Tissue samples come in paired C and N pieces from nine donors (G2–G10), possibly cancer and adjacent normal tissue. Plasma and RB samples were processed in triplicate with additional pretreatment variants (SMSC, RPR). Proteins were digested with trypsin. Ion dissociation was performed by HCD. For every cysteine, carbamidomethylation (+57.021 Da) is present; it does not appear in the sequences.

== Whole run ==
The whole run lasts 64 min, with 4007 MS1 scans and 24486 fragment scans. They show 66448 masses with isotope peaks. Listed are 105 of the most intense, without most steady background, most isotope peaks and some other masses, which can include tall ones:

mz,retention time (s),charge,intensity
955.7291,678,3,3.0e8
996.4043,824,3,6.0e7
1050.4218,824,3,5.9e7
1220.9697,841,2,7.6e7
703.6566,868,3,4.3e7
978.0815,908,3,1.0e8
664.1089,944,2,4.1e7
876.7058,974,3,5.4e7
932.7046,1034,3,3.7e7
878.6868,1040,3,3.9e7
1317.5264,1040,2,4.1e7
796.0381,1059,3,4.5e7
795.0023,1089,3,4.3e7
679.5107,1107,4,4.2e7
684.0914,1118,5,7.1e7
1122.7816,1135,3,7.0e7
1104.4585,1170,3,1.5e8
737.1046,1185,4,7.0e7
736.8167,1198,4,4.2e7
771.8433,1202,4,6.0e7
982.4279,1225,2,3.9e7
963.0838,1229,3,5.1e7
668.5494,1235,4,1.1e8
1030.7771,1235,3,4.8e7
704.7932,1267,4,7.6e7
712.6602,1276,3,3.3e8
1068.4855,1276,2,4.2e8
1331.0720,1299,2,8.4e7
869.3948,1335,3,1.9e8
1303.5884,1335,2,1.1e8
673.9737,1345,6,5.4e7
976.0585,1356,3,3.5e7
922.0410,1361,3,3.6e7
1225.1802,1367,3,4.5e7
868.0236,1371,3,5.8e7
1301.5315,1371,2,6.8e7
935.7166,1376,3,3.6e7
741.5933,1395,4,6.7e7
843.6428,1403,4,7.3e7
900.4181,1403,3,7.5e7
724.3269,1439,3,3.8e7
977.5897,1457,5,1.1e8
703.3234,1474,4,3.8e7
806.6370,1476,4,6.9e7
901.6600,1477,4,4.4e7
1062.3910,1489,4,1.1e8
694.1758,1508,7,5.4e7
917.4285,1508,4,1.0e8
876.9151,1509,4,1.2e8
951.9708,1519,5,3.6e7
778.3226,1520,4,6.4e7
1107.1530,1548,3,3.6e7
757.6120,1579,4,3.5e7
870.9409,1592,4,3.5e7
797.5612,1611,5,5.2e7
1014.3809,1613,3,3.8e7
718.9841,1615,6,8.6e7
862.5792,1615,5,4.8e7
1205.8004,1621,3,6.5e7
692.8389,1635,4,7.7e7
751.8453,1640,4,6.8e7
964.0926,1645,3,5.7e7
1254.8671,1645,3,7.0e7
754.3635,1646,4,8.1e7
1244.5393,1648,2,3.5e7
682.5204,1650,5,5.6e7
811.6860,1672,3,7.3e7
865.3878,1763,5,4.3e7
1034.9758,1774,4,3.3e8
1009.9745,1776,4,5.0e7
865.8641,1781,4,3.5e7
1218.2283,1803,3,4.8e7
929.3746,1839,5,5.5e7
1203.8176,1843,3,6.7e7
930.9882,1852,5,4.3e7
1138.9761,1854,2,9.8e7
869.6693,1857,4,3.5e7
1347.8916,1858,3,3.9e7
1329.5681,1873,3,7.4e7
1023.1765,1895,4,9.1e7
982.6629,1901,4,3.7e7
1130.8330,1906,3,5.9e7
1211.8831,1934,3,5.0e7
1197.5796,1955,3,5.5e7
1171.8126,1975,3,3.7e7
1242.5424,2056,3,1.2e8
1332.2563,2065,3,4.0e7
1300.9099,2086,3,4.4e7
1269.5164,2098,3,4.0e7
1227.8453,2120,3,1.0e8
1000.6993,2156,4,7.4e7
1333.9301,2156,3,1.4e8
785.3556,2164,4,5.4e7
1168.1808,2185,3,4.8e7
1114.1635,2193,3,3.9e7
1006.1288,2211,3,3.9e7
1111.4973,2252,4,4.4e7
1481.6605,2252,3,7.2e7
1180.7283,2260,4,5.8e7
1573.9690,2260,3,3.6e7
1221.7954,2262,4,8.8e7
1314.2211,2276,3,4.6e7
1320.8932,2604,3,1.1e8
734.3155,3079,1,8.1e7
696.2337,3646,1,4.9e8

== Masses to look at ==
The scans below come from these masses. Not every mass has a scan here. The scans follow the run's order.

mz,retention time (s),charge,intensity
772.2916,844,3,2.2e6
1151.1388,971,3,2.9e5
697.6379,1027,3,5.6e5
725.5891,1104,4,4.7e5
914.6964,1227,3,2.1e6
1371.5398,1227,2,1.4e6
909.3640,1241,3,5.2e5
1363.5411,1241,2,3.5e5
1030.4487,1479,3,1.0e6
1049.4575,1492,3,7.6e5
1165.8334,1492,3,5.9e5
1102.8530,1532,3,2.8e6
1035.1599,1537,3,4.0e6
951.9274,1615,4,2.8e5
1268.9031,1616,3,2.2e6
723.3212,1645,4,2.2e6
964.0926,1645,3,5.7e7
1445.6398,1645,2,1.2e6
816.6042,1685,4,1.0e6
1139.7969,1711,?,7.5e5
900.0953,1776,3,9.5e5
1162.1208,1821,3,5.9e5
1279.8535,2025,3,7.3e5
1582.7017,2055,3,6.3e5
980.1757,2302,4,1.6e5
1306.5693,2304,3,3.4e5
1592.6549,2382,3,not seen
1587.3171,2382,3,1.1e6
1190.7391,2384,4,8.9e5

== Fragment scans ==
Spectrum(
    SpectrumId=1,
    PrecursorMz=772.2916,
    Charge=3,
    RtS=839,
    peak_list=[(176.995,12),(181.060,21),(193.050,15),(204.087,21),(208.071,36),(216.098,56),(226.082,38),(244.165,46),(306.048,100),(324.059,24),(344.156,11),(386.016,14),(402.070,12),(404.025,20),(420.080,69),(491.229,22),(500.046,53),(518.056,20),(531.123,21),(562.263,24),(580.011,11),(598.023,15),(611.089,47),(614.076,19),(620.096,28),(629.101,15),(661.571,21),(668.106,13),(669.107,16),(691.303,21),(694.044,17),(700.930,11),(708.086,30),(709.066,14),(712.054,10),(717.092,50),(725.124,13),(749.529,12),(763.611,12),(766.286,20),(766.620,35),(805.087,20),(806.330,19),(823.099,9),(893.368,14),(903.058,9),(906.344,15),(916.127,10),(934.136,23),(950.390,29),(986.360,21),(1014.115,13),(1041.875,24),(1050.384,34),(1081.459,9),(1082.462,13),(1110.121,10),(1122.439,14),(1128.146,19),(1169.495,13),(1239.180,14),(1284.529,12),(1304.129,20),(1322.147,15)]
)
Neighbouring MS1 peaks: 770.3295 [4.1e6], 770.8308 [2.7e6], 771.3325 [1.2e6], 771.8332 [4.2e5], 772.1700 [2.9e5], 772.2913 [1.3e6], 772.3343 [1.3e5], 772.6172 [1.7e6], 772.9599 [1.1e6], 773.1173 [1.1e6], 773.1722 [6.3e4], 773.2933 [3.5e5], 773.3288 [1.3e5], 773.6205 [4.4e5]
Interpretation: SQQCNGKDDCGDGSDEASCPK
Conf.: near certain
Identified fragments:
- b2, 216.098
- y2, 244.165
- b3, 344.156
- y4, 491.229
- y5, 562.263
- y6, 691.303
- parent-H2O^3, 766.286
- parent-NH3^3, 766.620
- y7, 806.330
- y8, 893.368
- y17^2, 906.344
- y9, 950.390
- y18^2, 986.360
- y19-NH3^2, 1041.875
- y19^2, 1050.384
- y11, 1122.439

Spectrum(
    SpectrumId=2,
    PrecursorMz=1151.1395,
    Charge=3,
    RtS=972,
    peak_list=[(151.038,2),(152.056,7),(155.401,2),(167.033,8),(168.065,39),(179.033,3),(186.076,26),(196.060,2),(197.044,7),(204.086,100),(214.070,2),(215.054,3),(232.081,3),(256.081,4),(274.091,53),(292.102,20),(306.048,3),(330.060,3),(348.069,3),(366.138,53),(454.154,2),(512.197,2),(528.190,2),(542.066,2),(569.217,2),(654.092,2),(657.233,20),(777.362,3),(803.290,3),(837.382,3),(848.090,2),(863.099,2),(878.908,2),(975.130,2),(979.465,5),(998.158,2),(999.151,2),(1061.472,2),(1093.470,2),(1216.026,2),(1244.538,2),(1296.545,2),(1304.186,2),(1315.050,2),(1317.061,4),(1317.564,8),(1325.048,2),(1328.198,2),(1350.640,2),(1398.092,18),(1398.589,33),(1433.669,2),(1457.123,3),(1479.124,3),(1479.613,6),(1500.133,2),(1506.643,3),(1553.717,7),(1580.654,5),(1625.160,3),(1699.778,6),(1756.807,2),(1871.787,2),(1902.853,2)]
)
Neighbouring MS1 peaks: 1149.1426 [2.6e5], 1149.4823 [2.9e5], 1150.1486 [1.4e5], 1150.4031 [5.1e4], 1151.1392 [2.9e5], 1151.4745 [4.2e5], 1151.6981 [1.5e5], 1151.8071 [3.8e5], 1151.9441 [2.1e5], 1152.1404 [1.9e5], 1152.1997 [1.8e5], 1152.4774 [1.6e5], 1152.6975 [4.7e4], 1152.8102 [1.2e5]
Interpretation: not identified

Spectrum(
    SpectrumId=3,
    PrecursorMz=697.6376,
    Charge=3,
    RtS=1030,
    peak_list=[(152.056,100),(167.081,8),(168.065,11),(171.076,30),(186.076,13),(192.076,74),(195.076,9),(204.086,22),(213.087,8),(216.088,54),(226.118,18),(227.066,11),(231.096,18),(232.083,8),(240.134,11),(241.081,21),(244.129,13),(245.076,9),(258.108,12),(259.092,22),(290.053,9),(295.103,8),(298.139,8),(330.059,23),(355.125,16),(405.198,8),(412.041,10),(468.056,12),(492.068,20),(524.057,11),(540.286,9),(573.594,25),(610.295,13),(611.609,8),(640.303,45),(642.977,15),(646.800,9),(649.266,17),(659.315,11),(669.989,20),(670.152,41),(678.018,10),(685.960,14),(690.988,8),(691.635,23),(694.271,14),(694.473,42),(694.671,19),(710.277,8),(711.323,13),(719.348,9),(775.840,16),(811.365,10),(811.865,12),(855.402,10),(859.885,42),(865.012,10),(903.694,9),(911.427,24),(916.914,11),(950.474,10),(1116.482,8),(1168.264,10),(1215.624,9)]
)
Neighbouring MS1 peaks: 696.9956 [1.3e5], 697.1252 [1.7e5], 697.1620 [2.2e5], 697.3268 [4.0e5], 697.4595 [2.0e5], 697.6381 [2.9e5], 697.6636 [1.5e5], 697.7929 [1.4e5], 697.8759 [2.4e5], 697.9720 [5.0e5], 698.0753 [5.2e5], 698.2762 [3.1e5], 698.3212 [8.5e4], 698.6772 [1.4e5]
Interpretation: EENPAEETGEEKQDTQEK
Conf.: very likely
Identified fragments:
- a2, 231.096
- b2-H2O, 241.081
- y4-H2O^2, 244.129
- b2, 259.092
- b3-H2O, 355.125
- y15^3, 573.594
- y16^3, 611.609
- y11^2, 646.800
- parent-H2O^3, 691.635
- y12^2, 711.323
- y13^2, 775.840
- y14^2, 811.365
- y14^2 13C, 811.865
- y15^2, 859.885
- y16^2, 916.914

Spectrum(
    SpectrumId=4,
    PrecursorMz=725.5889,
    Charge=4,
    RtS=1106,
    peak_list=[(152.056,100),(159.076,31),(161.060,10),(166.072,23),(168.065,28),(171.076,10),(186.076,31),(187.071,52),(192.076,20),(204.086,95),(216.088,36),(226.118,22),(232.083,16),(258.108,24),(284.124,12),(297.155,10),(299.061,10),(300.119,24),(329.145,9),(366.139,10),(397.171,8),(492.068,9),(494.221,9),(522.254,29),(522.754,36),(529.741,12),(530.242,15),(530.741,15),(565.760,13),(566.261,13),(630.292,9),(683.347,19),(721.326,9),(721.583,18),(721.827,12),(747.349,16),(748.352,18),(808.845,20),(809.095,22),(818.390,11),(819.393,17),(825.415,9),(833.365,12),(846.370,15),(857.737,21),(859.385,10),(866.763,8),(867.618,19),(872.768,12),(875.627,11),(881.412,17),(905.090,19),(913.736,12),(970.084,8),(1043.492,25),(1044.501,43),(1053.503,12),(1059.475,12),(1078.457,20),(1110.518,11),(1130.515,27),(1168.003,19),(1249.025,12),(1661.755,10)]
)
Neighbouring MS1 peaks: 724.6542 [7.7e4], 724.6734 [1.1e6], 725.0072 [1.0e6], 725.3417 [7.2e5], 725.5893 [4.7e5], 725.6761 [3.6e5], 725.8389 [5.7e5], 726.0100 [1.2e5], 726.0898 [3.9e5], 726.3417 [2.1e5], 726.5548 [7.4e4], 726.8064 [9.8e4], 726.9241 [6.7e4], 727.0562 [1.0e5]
Interpretation: GEAAAERPGEAAVASS[Phospho]PSKANGQENGHVK
Conf.: toss-up
Next best: GEAAAERPGEAAVASSPS[Phospho]KANGQENGHVK (long shot); GEAAAERPGEAAVAS[Phospho]SPSKANGQENGHVK (long shot)
Localization is not certain.
Identified fragments for the first candidate:
- a2, 159.076
- b2, 187.071
- b3, 258.108
- b4, 329.145
- y6, 683.347
- parent-NH3^4, 721.326
- parent-NH3^4 13C, 721.583
- y25^3, 857.737
- y26^3, 881.412
- y27^3, 905.090
- y10, 1053.503
- y21^2, 1059.475
- b12, 1110.518

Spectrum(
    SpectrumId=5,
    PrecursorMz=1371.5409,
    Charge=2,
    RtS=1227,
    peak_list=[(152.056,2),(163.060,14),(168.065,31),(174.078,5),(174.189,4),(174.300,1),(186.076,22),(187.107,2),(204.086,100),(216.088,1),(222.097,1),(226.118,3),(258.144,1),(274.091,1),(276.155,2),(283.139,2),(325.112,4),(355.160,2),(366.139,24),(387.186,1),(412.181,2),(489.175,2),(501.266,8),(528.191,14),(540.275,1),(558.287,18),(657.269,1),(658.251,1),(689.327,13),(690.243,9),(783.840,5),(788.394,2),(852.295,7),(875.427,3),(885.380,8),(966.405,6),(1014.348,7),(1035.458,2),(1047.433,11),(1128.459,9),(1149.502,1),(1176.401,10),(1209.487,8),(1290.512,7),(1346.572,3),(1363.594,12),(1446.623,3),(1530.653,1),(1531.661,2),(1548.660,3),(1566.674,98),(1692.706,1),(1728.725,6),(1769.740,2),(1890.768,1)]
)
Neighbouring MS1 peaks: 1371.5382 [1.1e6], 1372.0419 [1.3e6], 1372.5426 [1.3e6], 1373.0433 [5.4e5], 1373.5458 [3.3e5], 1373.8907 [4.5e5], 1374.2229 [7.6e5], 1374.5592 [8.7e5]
Interpretation: DVN[Glycan:HexNAc2Hex6]CSVMGPQEK
Conf.: very likely
Identified fragments:
- HexNAc-2H2O oxonium, 168.065
- HexNAc-H2O oxonium, 186.076
- a2, 187.107
- HexNAc oxonium, 204.086
- int PQ, 226.118
- y2-H2O, 258.144
- y2, 276.155
- int GPQ, 283.139
- int PQE, 355.160
- HexHexNAc oxonium, 366.139
- y3-NH3, 387.186
- int GPQE, 412.181
- b4, 489.175
- y4, 501.266
- Hex2HexNAc oxonium, 528.191
- y5-H2O, 540.275
- y5, 558.287
- b6-H2O, 657.269
- b6-NH3, 658.251
- y6, 689.327
- Y1^2, 783.840
- y7, 788.394
- y8, 875.427
- Y2^2, 885.380
- Y3^2, 966.405
- y9, 1035.458
- Y4^2, 1047.433
- Y5^2, 1128.459
- y10, 1149.502
- Y0, 1363.594
- Y1, 1566.674
- Y2, 1769.740

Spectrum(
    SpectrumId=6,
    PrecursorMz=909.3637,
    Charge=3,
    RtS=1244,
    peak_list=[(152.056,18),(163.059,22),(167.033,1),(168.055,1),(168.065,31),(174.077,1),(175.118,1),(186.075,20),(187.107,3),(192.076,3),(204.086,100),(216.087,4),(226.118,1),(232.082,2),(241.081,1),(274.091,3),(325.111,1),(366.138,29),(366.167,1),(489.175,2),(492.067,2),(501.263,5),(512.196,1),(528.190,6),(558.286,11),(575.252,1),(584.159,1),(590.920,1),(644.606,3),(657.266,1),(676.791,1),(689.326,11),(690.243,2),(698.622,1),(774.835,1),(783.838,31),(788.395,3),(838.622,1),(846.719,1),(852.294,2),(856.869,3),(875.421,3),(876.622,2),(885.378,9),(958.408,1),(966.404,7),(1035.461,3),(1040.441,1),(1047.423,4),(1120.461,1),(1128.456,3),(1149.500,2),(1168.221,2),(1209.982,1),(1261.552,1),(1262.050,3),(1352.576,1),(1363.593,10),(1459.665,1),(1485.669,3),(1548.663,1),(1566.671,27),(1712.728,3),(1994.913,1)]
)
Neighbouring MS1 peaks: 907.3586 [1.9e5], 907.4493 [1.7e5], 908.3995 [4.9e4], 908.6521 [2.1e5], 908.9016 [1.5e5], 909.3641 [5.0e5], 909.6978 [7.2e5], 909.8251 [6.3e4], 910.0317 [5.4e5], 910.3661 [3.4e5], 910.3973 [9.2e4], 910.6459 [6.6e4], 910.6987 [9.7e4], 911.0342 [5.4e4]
Interpretation: DVN[Glycan:HexNAc2Hex5Fuc1]CSVMGPQEK
Conf.: very likely
Identified fragments:
- HexNAc-2H2O oxonium, 168.065
- HexNAc-H2O oxonium, 186.075
- a2, 187.107
- HexNAc oxonium, 204.086
- int PQ, 226.118
- HexHexNAc oxonium, 366.138
- b4, 489.175
- y4, 501.263
- HexHexNAcFuc oxonium, 512.196
- Hex2HexNAc oxonium, 528.190
- y5, 558.286
- y10^2, 575.252
- Y3^3, 644.606
- b6-H2O, 657.266
- y6, 689.326
- Y4^3, 698.622
- Y1^2, 783.838
- y7, 788.395
- Y1+Fuc^2, 856.869
- y8, 875.421
- Y2^2, 885.378
- Y2+Fuc^2, 958.408
- Y3^2, 966.404
- y9, 1035.461
- Y4^2, 1047.423
- Y5^2, 1128.456
- y10, 1149.500
- Y0, 1363.593
- Y1, 1566.671
- Y1+Fuc, 1712.728

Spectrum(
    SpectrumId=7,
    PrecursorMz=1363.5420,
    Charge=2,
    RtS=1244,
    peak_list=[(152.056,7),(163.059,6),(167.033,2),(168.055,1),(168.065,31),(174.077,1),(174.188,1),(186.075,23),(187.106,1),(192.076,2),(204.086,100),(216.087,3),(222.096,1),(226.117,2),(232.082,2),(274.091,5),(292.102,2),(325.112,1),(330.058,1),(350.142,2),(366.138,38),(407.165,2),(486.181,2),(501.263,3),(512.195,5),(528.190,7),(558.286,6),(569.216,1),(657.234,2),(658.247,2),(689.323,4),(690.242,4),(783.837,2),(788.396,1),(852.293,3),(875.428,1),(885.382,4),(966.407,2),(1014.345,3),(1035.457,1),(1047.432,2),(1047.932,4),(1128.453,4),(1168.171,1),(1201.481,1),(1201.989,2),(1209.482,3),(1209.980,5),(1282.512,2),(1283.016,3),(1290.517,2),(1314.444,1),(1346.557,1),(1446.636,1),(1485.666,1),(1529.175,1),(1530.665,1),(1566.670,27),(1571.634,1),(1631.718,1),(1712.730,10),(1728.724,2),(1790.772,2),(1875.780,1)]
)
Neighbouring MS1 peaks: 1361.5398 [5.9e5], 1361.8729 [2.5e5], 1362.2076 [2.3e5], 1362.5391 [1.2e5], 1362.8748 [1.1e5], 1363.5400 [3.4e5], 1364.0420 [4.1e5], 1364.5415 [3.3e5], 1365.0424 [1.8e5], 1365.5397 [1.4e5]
Interpretation: DVNCSVMGPQEK with an N-glycan of about 1362 Da, composition not settled
Conf.: very likely
Identified fragments:
- HexNAc-2H2O oxonium, 168.065
- HexNAc-H2O oxonium, 186.075
- a2, 187.106
- HexNAc oxonium, 204.086
- int PQ, 226.117
- HexHexNAc oxonium, 366.138
- y4, 501.263
- HexHexNAcFuc oxonium, 512.195
- Hex2HexNAc oxonium, 528.190
- y5, 558.286
- b6-NH3, 658.247
- y6, 689.323
- Y1^2, 783.837
- y7, 788.396
- y8, 875.428
- Y2^2, 885.382
- Y3^2, 966.407
- y9, 1035.457
- Y4^2, 1047.432
- Y4^2 13C, 1047.932
- Y5^2, 1128.453
- Y1, 1566.670
- Y1+Fuc, 1712.730

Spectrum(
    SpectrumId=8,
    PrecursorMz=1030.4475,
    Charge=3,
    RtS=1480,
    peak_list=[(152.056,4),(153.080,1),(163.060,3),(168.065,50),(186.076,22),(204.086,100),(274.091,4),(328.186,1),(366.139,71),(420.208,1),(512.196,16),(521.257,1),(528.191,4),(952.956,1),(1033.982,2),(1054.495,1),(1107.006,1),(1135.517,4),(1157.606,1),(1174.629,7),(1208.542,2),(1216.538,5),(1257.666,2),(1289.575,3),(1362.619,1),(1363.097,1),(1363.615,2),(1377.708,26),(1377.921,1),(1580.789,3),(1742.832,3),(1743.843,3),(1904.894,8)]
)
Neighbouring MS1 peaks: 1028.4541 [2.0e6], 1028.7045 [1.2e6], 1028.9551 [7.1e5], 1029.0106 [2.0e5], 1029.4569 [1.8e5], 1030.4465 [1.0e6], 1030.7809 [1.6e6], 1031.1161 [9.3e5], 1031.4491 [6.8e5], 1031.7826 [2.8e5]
Interpretation: IVDVNLTSEGK with an N-glycan of about 1915 Da, composition not settled
Conf.: very likely
Identified fragments:
- HexNAc-2H2O oxonium, 168.065
- HexNAc-H2O oxonium, 186.076
- HexNAc oxonium, 204.086
- b3, 328.186
- HexHexNAc oxonium, 366.139
- y4, 420.208
- HexHexNAcFuc oxonium, 512.196
- y5, 521.257
- Hex2HexNAc oxonium, 528.191
- Y4^2, 952.956
- Y5^2, 1033.982
- Y0, 1174.629
- Y1, 1377.708
- Y2, 1580.789
- Y3, 1742.832
- Y3 13C, 1743.843
- Y4, 1904.894

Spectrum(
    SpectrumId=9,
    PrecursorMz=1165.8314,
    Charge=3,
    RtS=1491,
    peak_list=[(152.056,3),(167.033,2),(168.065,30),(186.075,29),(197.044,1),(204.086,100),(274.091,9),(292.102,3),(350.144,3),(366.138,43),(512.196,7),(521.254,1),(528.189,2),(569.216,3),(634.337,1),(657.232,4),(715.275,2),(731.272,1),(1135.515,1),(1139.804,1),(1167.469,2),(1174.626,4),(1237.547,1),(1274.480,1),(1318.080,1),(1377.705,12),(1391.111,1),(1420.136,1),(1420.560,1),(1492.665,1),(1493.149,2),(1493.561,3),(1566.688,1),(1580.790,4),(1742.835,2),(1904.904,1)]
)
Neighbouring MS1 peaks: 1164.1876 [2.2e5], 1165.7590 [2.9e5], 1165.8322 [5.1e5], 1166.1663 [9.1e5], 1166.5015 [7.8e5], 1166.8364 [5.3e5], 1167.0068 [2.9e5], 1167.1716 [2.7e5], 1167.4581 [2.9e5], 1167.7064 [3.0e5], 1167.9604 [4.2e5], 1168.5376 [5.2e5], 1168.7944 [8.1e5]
Interpretation: IVDVNLTSEGK carrying about 2321 Da of N-glycan of unsettled composition
Conf.: very likely
Identified fragments:
- HexNAc-2H2O oxonium, 168.065
- HexNAc-H2O oxonium, 186.075
- HexNAc oxonium, 204.086
- HexHexNAc oxonium, 366.138
- HexHexNAcFuc oxonium, 512.196
- y5, 521.254
- Hex2HexNAc oxonium, 528.189
- y6, 634.337
- Y0, 1174.626
- Y1, 1377.705
- Y2, 1580.790
- Y3, 1742.835
- Y4, 1904.904

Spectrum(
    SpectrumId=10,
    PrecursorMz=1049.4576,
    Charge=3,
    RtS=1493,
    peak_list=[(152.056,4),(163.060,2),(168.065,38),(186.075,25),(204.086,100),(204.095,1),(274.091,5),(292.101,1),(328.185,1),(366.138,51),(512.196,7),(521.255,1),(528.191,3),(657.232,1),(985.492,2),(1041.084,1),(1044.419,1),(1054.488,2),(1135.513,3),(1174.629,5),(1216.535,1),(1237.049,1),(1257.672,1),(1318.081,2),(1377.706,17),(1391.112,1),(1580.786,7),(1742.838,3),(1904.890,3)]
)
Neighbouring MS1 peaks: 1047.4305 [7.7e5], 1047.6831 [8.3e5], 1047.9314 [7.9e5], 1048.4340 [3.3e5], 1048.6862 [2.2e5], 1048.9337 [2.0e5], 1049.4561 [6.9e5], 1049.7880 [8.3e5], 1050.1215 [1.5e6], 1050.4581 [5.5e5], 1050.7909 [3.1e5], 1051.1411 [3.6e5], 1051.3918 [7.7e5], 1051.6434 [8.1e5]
Interpretation: IVDVNLTSEGK plus an N-glycan near 1972 Da; its composition is open
Conf.: very likely
Identified fragments:
- HexNAc-2H2O oxonium, 168.065
- HexNAc-H2O oxonium, 186.075
- HexNAc oxonium, 204.086
- b3, 328.185
- HexHexNAc oxonium, 366.138
- HexHexNAcFuc oxonium, 512.196
- y5, 521.255
- Hex2HexNAc oxonium, 528.191
- Y0, 1174.629
- Y1, 1377.706
- Y2, 1580.786
- Y3, 1742.838
- Y4, 1904.890

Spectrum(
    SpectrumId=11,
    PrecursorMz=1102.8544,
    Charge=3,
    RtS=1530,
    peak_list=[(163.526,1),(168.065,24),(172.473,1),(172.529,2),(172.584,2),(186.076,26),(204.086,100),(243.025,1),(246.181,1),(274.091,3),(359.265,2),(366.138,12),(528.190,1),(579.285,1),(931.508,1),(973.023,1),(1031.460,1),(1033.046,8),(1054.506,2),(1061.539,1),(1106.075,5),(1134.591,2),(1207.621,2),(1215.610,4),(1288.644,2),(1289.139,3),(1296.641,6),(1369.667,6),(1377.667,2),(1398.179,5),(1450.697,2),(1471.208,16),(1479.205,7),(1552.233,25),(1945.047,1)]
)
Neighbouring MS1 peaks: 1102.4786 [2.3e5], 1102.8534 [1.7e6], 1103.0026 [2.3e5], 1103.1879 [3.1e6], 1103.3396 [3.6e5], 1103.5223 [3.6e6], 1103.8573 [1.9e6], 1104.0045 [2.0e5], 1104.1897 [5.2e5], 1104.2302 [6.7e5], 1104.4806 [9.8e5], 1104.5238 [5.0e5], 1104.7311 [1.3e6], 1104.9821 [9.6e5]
Interpretation: YTGTRPSNLAN[Glycan:HexNAc4Hex3Fuc1]NTILVK
Conf.: very likely
Identified fragments:
- HexNAc-2H2O oxonium, 168.065
- HexNAc-H2O oxonium, 186.076
- HexNAc oxonium, 204.086
- y2, 246.181
- y3, 359.265
- HexHexNAc oxonium, 366.138
- Hex2HexNAc oxonium, 528.190
- b5, 579.285
- Y0^2, 931.508
- Y1^2, 1033.046
- b10, 1061.539
- Y1+Fuc^2, 1106.075
- Y2^2, 1134.591
- Y2+Fuc^2, 1207.621
- Y3^2, 1215.610
- Y4^2, 1296.641
- Y5^2, 1377.667

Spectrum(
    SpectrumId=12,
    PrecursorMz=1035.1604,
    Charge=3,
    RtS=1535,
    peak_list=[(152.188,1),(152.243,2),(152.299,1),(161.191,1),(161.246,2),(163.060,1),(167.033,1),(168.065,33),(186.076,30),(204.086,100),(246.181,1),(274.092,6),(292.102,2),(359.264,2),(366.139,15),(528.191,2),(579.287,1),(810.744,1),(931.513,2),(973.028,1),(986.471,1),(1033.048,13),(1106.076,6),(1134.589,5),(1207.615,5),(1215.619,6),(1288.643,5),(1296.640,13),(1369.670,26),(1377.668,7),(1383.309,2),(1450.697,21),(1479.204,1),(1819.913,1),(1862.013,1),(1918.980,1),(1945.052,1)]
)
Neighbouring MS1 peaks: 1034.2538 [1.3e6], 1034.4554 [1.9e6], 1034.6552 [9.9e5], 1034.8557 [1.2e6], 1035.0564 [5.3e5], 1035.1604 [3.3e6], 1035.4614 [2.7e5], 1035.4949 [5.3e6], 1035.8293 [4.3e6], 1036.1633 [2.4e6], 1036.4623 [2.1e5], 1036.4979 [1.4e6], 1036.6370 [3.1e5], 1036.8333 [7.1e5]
Interpretation: unidentified

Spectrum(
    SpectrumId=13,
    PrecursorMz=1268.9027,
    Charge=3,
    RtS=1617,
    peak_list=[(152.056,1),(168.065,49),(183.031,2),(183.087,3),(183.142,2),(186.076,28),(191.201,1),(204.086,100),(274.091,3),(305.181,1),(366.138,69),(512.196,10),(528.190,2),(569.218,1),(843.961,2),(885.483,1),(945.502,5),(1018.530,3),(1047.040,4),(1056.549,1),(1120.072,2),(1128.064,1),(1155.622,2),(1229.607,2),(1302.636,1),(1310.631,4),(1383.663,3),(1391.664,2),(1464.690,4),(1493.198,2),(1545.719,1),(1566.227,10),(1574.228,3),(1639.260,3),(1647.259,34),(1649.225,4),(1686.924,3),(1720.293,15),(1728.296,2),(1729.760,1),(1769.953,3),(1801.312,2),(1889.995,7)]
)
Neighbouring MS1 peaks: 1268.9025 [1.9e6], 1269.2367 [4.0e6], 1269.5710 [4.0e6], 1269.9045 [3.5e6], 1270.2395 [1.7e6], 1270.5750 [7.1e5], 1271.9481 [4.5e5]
Interpretation: VTVRPGESVMVNISAK plus an N-glycan near 2118 Da; its composition is open
Conf.: very likely
Identified fragments:
- HexNAc-2H2O oxonium, 168.065
- HexNAc-H2O oxonium, 186.076
- HexNAc oxonium, 204.086
- y3, 305.181
- HexHexNAc oxonium, 366.138
- HexHexNAcFuc oxonium, 512.196
- Hex2HexNAc oxonium, 528.190
- Y0^2, 843.961
- Y1^2, 945.502
- Y1+Fuc^2, 1018.530
- Y2^2, 1047.040
- b10, 1056.549
- Y2+Fuc^2, 1120.072
- Y3^2, 1128.064
- b11, 1155.622
- Y0, 1686.924
- Y1, 1889.995

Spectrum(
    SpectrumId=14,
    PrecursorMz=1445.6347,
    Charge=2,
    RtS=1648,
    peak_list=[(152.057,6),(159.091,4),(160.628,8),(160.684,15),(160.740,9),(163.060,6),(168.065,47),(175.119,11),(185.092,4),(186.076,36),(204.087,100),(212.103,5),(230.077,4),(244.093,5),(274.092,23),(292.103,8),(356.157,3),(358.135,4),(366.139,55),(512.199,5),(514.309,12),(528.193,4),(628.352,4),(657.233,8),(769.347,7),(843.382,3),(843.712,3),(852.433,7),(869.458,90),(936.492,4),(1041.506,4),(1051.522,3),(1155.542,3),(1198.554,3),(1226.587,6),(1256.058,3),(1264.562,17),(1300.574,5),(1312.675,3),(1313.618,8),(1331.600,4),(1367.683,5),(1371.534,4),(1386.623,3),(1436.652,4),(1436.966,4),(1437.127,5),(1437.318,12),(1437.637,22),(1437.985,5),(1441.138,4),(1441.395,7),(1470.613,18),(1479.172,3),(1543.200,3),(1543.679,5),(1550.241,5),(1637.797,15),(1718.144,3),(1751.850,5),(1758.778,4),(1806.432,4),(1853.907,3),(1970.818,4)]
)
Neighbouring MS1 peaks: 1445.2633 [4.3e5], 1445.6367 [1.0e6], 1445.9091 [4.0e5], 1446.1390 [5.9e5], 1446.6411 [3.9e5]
Interpretation: NDQDTWDYTNPNLSGQGDPGSNPNKR
Conf.: very likely
Identified fragments:
- immonium W, 159.091
- y1, 175.119
- b2, 230.077
- int PGSN, 356.157
- b3, 358.135
- y4, 514.309
- y5, 628.352
- y8-NH3, 852.433
- y8, 869.458
- y10, 1041.506
- y12, 1226.587
- y13, 1313.618
- parent-NH3^2, 1437.127
- y16, 1637.797
- y17, 1751.850

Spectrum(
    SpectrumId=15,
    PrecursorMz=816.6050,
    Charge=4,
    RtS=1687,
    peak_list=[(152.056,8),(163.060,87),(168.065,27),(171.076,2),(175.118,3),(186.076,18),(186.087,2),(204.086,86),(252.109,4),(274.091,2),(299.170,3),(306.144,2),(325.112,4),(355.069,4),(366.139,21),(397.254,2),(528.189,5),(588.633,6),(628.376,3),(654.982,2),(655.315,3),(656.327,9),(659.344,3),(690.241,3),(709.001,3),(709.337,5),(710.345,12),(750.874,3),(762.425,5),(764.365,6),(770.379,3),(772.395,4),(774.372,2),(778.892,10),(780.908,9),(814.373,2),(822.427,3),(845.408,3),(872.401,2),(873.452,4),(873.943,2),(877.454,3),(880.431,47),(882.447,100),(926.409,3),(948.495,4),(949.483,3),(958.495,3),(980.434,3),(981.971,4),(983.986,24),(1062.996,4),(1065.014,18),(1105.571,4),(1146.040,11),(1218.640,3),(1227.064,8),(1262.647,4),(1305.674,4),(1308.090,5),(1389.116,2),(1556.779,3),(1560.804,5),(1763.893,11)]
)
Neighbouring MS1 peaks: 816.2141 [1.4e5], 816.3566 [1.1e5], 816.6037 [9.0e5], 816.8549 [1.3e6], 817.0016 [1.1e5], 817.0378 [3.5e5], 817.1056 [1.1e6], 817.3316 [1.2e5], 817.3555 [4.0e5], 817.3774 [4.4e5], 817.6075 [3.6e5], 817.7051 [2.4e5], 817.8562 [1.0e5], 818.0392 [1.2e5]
Interpretation: AN[Glycan:HexNAc2Hex8]LSQVADHLDHIK
Conf.: very likely
Identified fragments:
- HexNAc-2H2O oxonium, 168.065
- HexNAc-H2O oxonium, 186.076
- b2, 186.087
- HexNAc oxonium, 204.086
- b3, 299.170
- HexHexNAc oxonium, 366.139
- y3, 397.254
- Hex2HexNAc oxonium, 528.189
- Y1^3, 588.633
- Y2^3, 656.327
- Y3^3, 710.345
- y6, 762.425
- Y4^3, 764.365
- Y0^2, 780.908
- y7, 877.454
- Y1^2, 882.447
- y8, 948.495
- Y2^2, 983.986
- Y3^2, 1065.014
- Y4^2, 1146.040
- Y5^2, 1227.064
- y11, 1262.647
- Y0, 1560.804
- Y1, 1763.893

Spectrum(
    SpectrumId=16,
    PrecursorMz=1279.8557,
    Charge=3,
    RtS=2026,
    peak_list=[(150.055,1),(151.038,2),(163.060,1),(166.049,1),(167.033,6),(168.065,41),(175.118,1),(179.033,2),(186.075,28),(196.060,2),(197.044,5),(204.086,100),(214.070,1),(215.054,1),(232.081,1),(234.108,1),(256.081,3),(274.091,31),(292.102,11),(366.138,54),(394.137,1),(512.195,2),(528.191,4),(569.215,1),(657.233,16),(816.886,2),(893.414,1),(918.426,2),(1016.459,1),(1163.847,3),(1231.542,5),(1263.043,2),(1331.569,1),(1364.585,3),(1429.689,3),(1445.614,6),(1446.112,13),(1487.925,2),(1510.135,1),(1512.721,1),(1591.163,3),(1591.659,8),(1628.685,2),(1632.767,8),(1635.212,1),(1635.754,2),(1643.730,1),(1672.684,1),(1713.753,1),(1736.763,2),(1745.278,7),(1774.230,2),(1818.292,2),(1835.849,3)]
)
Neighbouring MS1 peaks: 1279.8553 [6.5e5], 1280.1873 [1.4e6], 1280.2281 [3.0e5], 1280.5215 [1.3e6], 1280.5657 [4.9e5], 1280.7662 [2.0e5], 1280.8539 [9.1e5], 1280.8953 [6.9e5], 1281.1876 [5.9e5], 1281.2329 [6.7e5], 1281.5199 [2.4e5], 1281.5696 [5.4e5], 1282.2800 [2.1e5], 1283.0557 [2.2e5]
Interpretation: not identified

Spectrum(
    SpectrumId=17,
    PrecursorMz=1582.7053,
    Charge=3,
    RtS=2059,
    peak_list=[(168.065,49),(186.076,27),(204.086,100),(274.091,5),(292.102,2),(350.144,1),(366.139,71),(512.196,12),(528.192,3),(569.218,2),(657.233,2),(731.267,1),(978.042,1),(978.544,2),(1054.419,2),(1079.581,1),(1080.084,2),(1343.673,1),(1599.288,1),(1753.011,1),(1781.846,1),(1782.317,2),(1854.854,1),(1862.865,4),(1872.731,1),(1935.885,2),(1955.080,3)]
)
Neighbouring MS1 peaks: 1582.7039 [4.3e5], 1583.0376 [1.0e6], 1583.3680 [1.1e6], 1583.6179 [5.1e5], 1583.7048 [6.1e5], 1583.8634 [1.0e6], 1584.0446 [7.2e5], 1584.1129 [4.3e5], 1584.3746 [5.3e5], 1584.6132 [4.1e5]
Interpretation: unassigned

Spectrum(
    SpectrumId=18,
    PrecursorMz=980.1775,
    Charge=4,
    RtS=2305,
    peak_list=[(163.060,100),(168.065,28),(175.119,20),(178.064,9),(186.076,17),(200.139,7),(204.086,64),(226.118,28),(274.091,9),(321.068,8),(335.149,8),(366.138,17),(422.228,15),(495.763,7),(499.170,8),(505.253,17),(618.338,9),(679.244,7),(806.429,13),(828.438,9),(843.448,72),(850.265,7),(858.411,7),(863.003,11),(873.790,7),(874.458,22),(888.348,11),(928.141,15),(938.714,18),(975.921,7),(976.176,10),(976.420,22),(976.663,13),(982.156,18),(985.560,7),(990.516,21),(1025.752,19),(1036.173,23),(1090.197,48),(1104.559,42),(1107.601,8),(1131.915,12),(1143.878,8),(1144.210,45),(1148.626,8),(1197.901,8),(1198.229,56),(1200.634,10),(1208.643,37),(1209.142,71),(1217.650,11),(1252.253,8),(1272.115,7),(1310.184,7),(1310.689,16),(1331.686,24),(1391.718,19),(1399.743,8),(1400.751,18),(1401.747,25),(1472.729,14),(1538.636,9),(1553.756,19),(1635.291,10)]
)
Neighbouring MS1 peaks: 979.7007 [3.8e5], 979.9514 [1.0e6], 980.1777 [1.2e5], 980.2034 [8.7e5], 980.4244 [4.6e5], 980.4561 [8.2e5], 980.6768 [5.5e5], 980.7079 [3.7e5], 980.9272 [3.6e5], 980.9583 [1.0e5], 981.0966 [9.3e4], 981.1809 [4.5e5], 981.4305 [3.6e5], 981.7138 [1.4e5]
Interpretation: CCSAGCATFCSLPNDKEGSCPQVNINFPQLGLCR
Conf.: very likely
Identified fragments:
- y1, 175.119
- b2, 321.068
- y2, 335.149
- y7^2, 422.228
- y8^2, 495.763
- y4, 505.253
- y5, 618.338
- y14^2, 828.438
- y7, 843.448
- b8-H2O, 850.265
- parent-NH3^4, 975.921
- parent-NH3^4 13C, 976.176
- parent-NH3^4 13C2, 976.420
- parent-NH3^4 13C3, 976.663
- y8, 990.516
- y9, 1104.559
- b20^2, 1131.915
- y10, 1217.650
- y22^2, 1272.115
- y11, 1331.686

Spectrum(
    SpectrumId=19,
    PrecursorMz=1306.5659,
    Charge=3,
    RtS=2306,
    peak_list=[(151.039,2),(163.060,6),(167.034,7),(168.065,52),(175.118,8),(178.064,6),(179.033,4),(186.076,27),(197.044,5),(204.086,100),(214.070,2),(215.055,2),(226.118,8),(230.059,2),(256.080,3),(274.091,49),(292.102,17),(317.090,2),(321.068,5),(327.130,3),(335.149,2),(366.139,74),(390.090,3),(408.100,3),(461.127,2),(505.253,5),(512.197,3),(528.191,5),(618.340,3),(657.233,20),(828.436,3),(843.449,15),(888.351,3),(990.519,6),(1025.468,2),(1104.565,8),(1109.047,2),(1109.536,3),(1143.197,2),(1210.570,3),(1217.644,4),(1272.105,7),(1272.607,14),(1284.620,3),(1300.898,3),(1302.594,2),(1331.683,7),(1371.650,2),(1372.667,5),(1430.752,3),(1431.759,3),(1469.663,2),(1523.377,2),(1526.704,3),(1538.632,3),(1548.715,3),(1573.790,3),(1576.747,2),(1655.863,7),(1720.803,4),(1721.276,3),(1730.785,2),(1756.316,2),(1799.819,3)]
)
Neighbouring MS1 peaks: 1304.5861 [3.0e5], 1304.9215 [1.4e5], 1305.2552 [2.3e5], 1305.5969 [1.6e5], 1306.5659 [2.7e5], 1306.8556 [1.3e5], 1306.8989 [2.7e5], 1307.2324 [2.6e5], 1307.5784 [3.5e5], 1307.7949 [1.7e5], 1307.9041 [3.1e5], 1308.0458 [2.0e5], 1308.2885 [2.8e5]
The same neutral mass as scan 18, in a different charge state and at about the same time. Recurring here: scan 18's y5, y7, y8, y9, y10, y11, y14^2 and y22^2.
Interpretation: CCSAGCATFCSLPNDKEGSCPQVNINFPQLGLCR
Conf.: very likely
Identified fragments:
- y1, 175.118
- b2, 321.068
- y2, 335.149
- b3-H2O, 390.090
- b3, 408.100
- b4-H2O, 461.127
- y4, 505.253
- y5, 618.340
- y14^2, 828.436
- y7, 843.449
- y8, 990.519
- y9, 1104.565
- y19^2, 1109.047
- y10, 1217.644
- y22^2, 1272.105
- y22^2 13C, 1272.607
- parent-NH3^3, 1300.898
- y11, 1331.683
- y12, 1430.752
- y12 13C, 1431.759
- y14, 1655.863

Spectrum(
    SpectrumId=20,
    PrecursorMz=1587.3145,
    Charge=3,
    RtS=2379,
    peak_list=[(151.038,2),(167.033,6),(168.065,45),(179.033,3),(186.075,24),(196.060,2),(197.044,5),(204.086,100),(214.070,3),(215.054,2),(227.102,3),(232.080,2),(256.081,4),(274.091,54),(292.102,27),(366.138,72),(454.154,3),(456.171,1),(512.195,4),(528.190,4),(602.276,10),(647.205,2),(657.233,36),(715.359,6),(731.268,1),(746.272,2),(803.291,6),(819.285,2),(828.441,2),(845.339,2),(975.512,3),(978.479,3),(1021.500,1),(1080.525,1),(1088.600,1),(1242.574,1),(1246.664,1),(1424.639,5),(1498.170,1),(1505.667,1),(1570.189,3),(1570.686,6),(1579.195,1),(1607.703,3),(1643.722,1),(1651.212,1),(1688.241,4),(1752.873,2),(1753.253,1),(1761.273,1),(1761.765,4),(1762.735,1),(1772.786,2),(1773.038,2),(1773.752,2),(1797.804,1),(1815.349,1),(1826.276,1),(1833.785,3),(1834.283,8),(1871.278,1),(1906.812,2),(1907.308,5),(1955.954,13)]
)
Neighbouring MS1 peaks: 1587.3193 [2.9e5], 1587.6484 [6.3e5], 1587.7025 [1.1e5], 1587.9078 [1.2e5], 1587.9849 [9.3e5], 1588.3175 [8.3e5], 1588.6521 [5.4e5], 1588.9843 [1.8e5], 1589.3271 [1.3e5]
Interpretation: YTGN[Glycan:HexNAc5Hex6Fuc1NeuAc3]ASALFILPDQDK
Conf.: very likely
Identified fragments:
- HexNAc-2H2O oxonium, 168.065
- HexNAc-H2O oxonium, 186.075
- HexNAc oxonium, 204.086
- NeuAc-H2O oxonium, 274.091
- NeuAc oxonium, 292.102
- HexHexNAc oxonium, 366.138
- int PDQD, 456.171
- HexHexNAcFuc oxonium, 512.195
- Hex2HexNAc oxonium, 528.190
- y5, 602.276
- HexHexNAcNeuAc oxonium, 657.233
- y6, 715.359
- y7, 828.441
- y8, 975.512
- Y1^2, 978.479
- b10-NH3, 1021.500
- y9, 1088.600
- y11, 1246.664
- Y0, 1752.873
- Y1, 1955.954

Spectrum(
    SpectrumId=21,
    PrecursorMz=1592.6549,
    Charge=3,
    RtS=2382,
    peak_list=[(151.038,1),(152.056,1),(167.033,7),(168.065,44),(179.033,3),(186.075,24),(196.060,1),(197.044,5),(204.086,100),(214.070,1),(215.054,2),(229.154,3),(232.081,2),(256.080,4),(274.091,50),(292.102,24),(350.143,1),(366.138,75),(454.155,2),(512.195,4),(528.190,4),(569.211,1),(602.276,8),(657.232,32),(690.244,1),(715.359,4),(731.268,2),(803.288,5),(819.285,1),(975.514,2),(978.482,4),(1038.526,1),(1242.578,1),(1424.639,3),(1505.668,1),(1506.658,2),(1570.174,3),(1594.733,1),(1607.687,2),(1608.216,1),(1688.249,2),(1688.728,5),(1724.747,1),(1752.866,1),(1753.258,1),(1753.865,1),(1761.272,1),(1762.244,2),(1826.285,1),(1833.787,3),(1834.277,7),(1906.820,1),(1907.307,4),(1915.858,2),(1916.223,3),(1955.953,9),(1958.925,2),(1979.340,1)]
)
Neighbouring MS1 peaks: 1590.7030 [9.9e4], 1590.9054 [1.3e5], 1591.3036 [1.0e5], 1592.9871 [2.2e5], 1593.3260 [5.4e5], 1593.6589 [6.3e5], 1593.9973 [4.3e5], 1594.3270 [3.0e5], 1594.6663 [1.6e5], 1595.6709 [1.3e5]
Interpretation: YTGNASALFILPDQDK, glycosylated (about 3023 Da of glycan, composition uncertain)
Conf.: very likely
Identified fragments:
- HexNAc-2H2O oxonium, 168.065
- HexNAc-H2O oxonium, 186.075
- HexNAc oxonium, 204.086
- NeuAc-H2O oxonium, 274.091
- NeuAc oxonium, 292.102
- HexHexNAc oxonium, 366.138
- Hex2HexNAc oxonium, 528.190
- y5, 602.276
- HexHexNAcNeuAc oxonium, 657.232
- y6, 715.359
- y8, 975.514
- Y1^2, 978.482
- b10, 1038.526
- Y0, 1752.866
- Y0 13C, 1753.865
- Y1, 1955.953

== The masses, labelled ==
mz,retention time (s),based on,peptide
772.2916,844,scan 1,SQQCNGKDDCGDGSDEASCPK
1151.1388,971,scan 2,unassigned
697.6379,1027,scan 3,EENPAEETGEEKQDTQEK
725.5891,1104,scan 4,GEAAAERPGEAAVASS[Phospho]PSKANGQENGHVK (only a guess)
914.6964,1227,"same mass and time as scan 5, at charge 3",DVN[Glycan:HexNAc2Hex6]CSVMGPQEK
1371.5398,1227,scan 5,DVN[Glycan:HexNAc2Hex6]CSVMGPQEK
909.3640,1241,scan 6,DVN[Glycan:HexNAc2Hex5Fuc1]CSVMGPQEK
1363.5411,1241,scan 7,"DVNCSVMGPQEK with an N-glycan of about 1362 Da, composition not settled"
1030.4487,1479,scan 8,"IVDVNLTSEGK with an N-glycan of about 1915 Da, composition not settled"
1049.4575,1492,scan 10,IVDVNLTSEGK plus an N-glycan near 1972 Da; its composition is open
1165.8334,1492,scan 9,"IVDVNLTSEGK with an N-glycan of about 2321 Da, composition not settled"
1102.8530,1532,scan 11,YTGTRPSNLAN[Glycan:HexNAc4Hex3Fuc1]NTILVK
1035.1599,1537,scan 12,unassigned
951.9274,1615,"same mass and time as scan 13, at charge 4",VTVRPGESVMVNISAK carrying about 2118 Da of N-glycan of unsettled composition
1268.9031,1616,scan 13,VTVRPGESVMVNISAK carrying about 2118 Da of N-glycan of unsettled composition
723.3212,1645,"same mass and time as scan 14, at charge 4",NDQDTWDYTNPNLSGQGDPGSNPNKR
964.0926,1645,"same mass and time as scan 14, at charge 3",NDQDTWDYTNPNLSGQGDPGSNPNKR
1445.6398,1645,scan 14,NDQDTWDYTNPNLSGQGDPGSNPNKR
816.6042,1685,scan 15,AN[Glycan:HexNAc2Hex8]LSQVADHLDHIK
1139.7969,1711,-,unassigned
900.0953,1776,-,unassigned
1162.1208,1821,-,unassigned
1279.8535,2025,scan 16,unassigned
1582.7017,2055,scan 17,unassigned
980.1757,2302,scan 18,CCSAGCATFCSLPNDKEGSCPQVNINFPQLGLCR
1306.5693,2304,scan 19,CCSAGCATFCSLPNDKEGSCPQVNINFPQLGLCR
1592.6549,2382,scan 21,"YTGNASALFILPDQDK with an N-glycan of about 3023 Da, composition not settled"
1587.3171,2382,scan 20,YTGN[Glycan:HexNAc5Hex6Fuc1NeuAc3]ASALFILPDQDK
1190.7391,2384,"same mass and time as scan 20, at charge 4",YTGN[Glycan:HexNAc5Hex6Fuc1NeuAc3]ASALFILPDQDK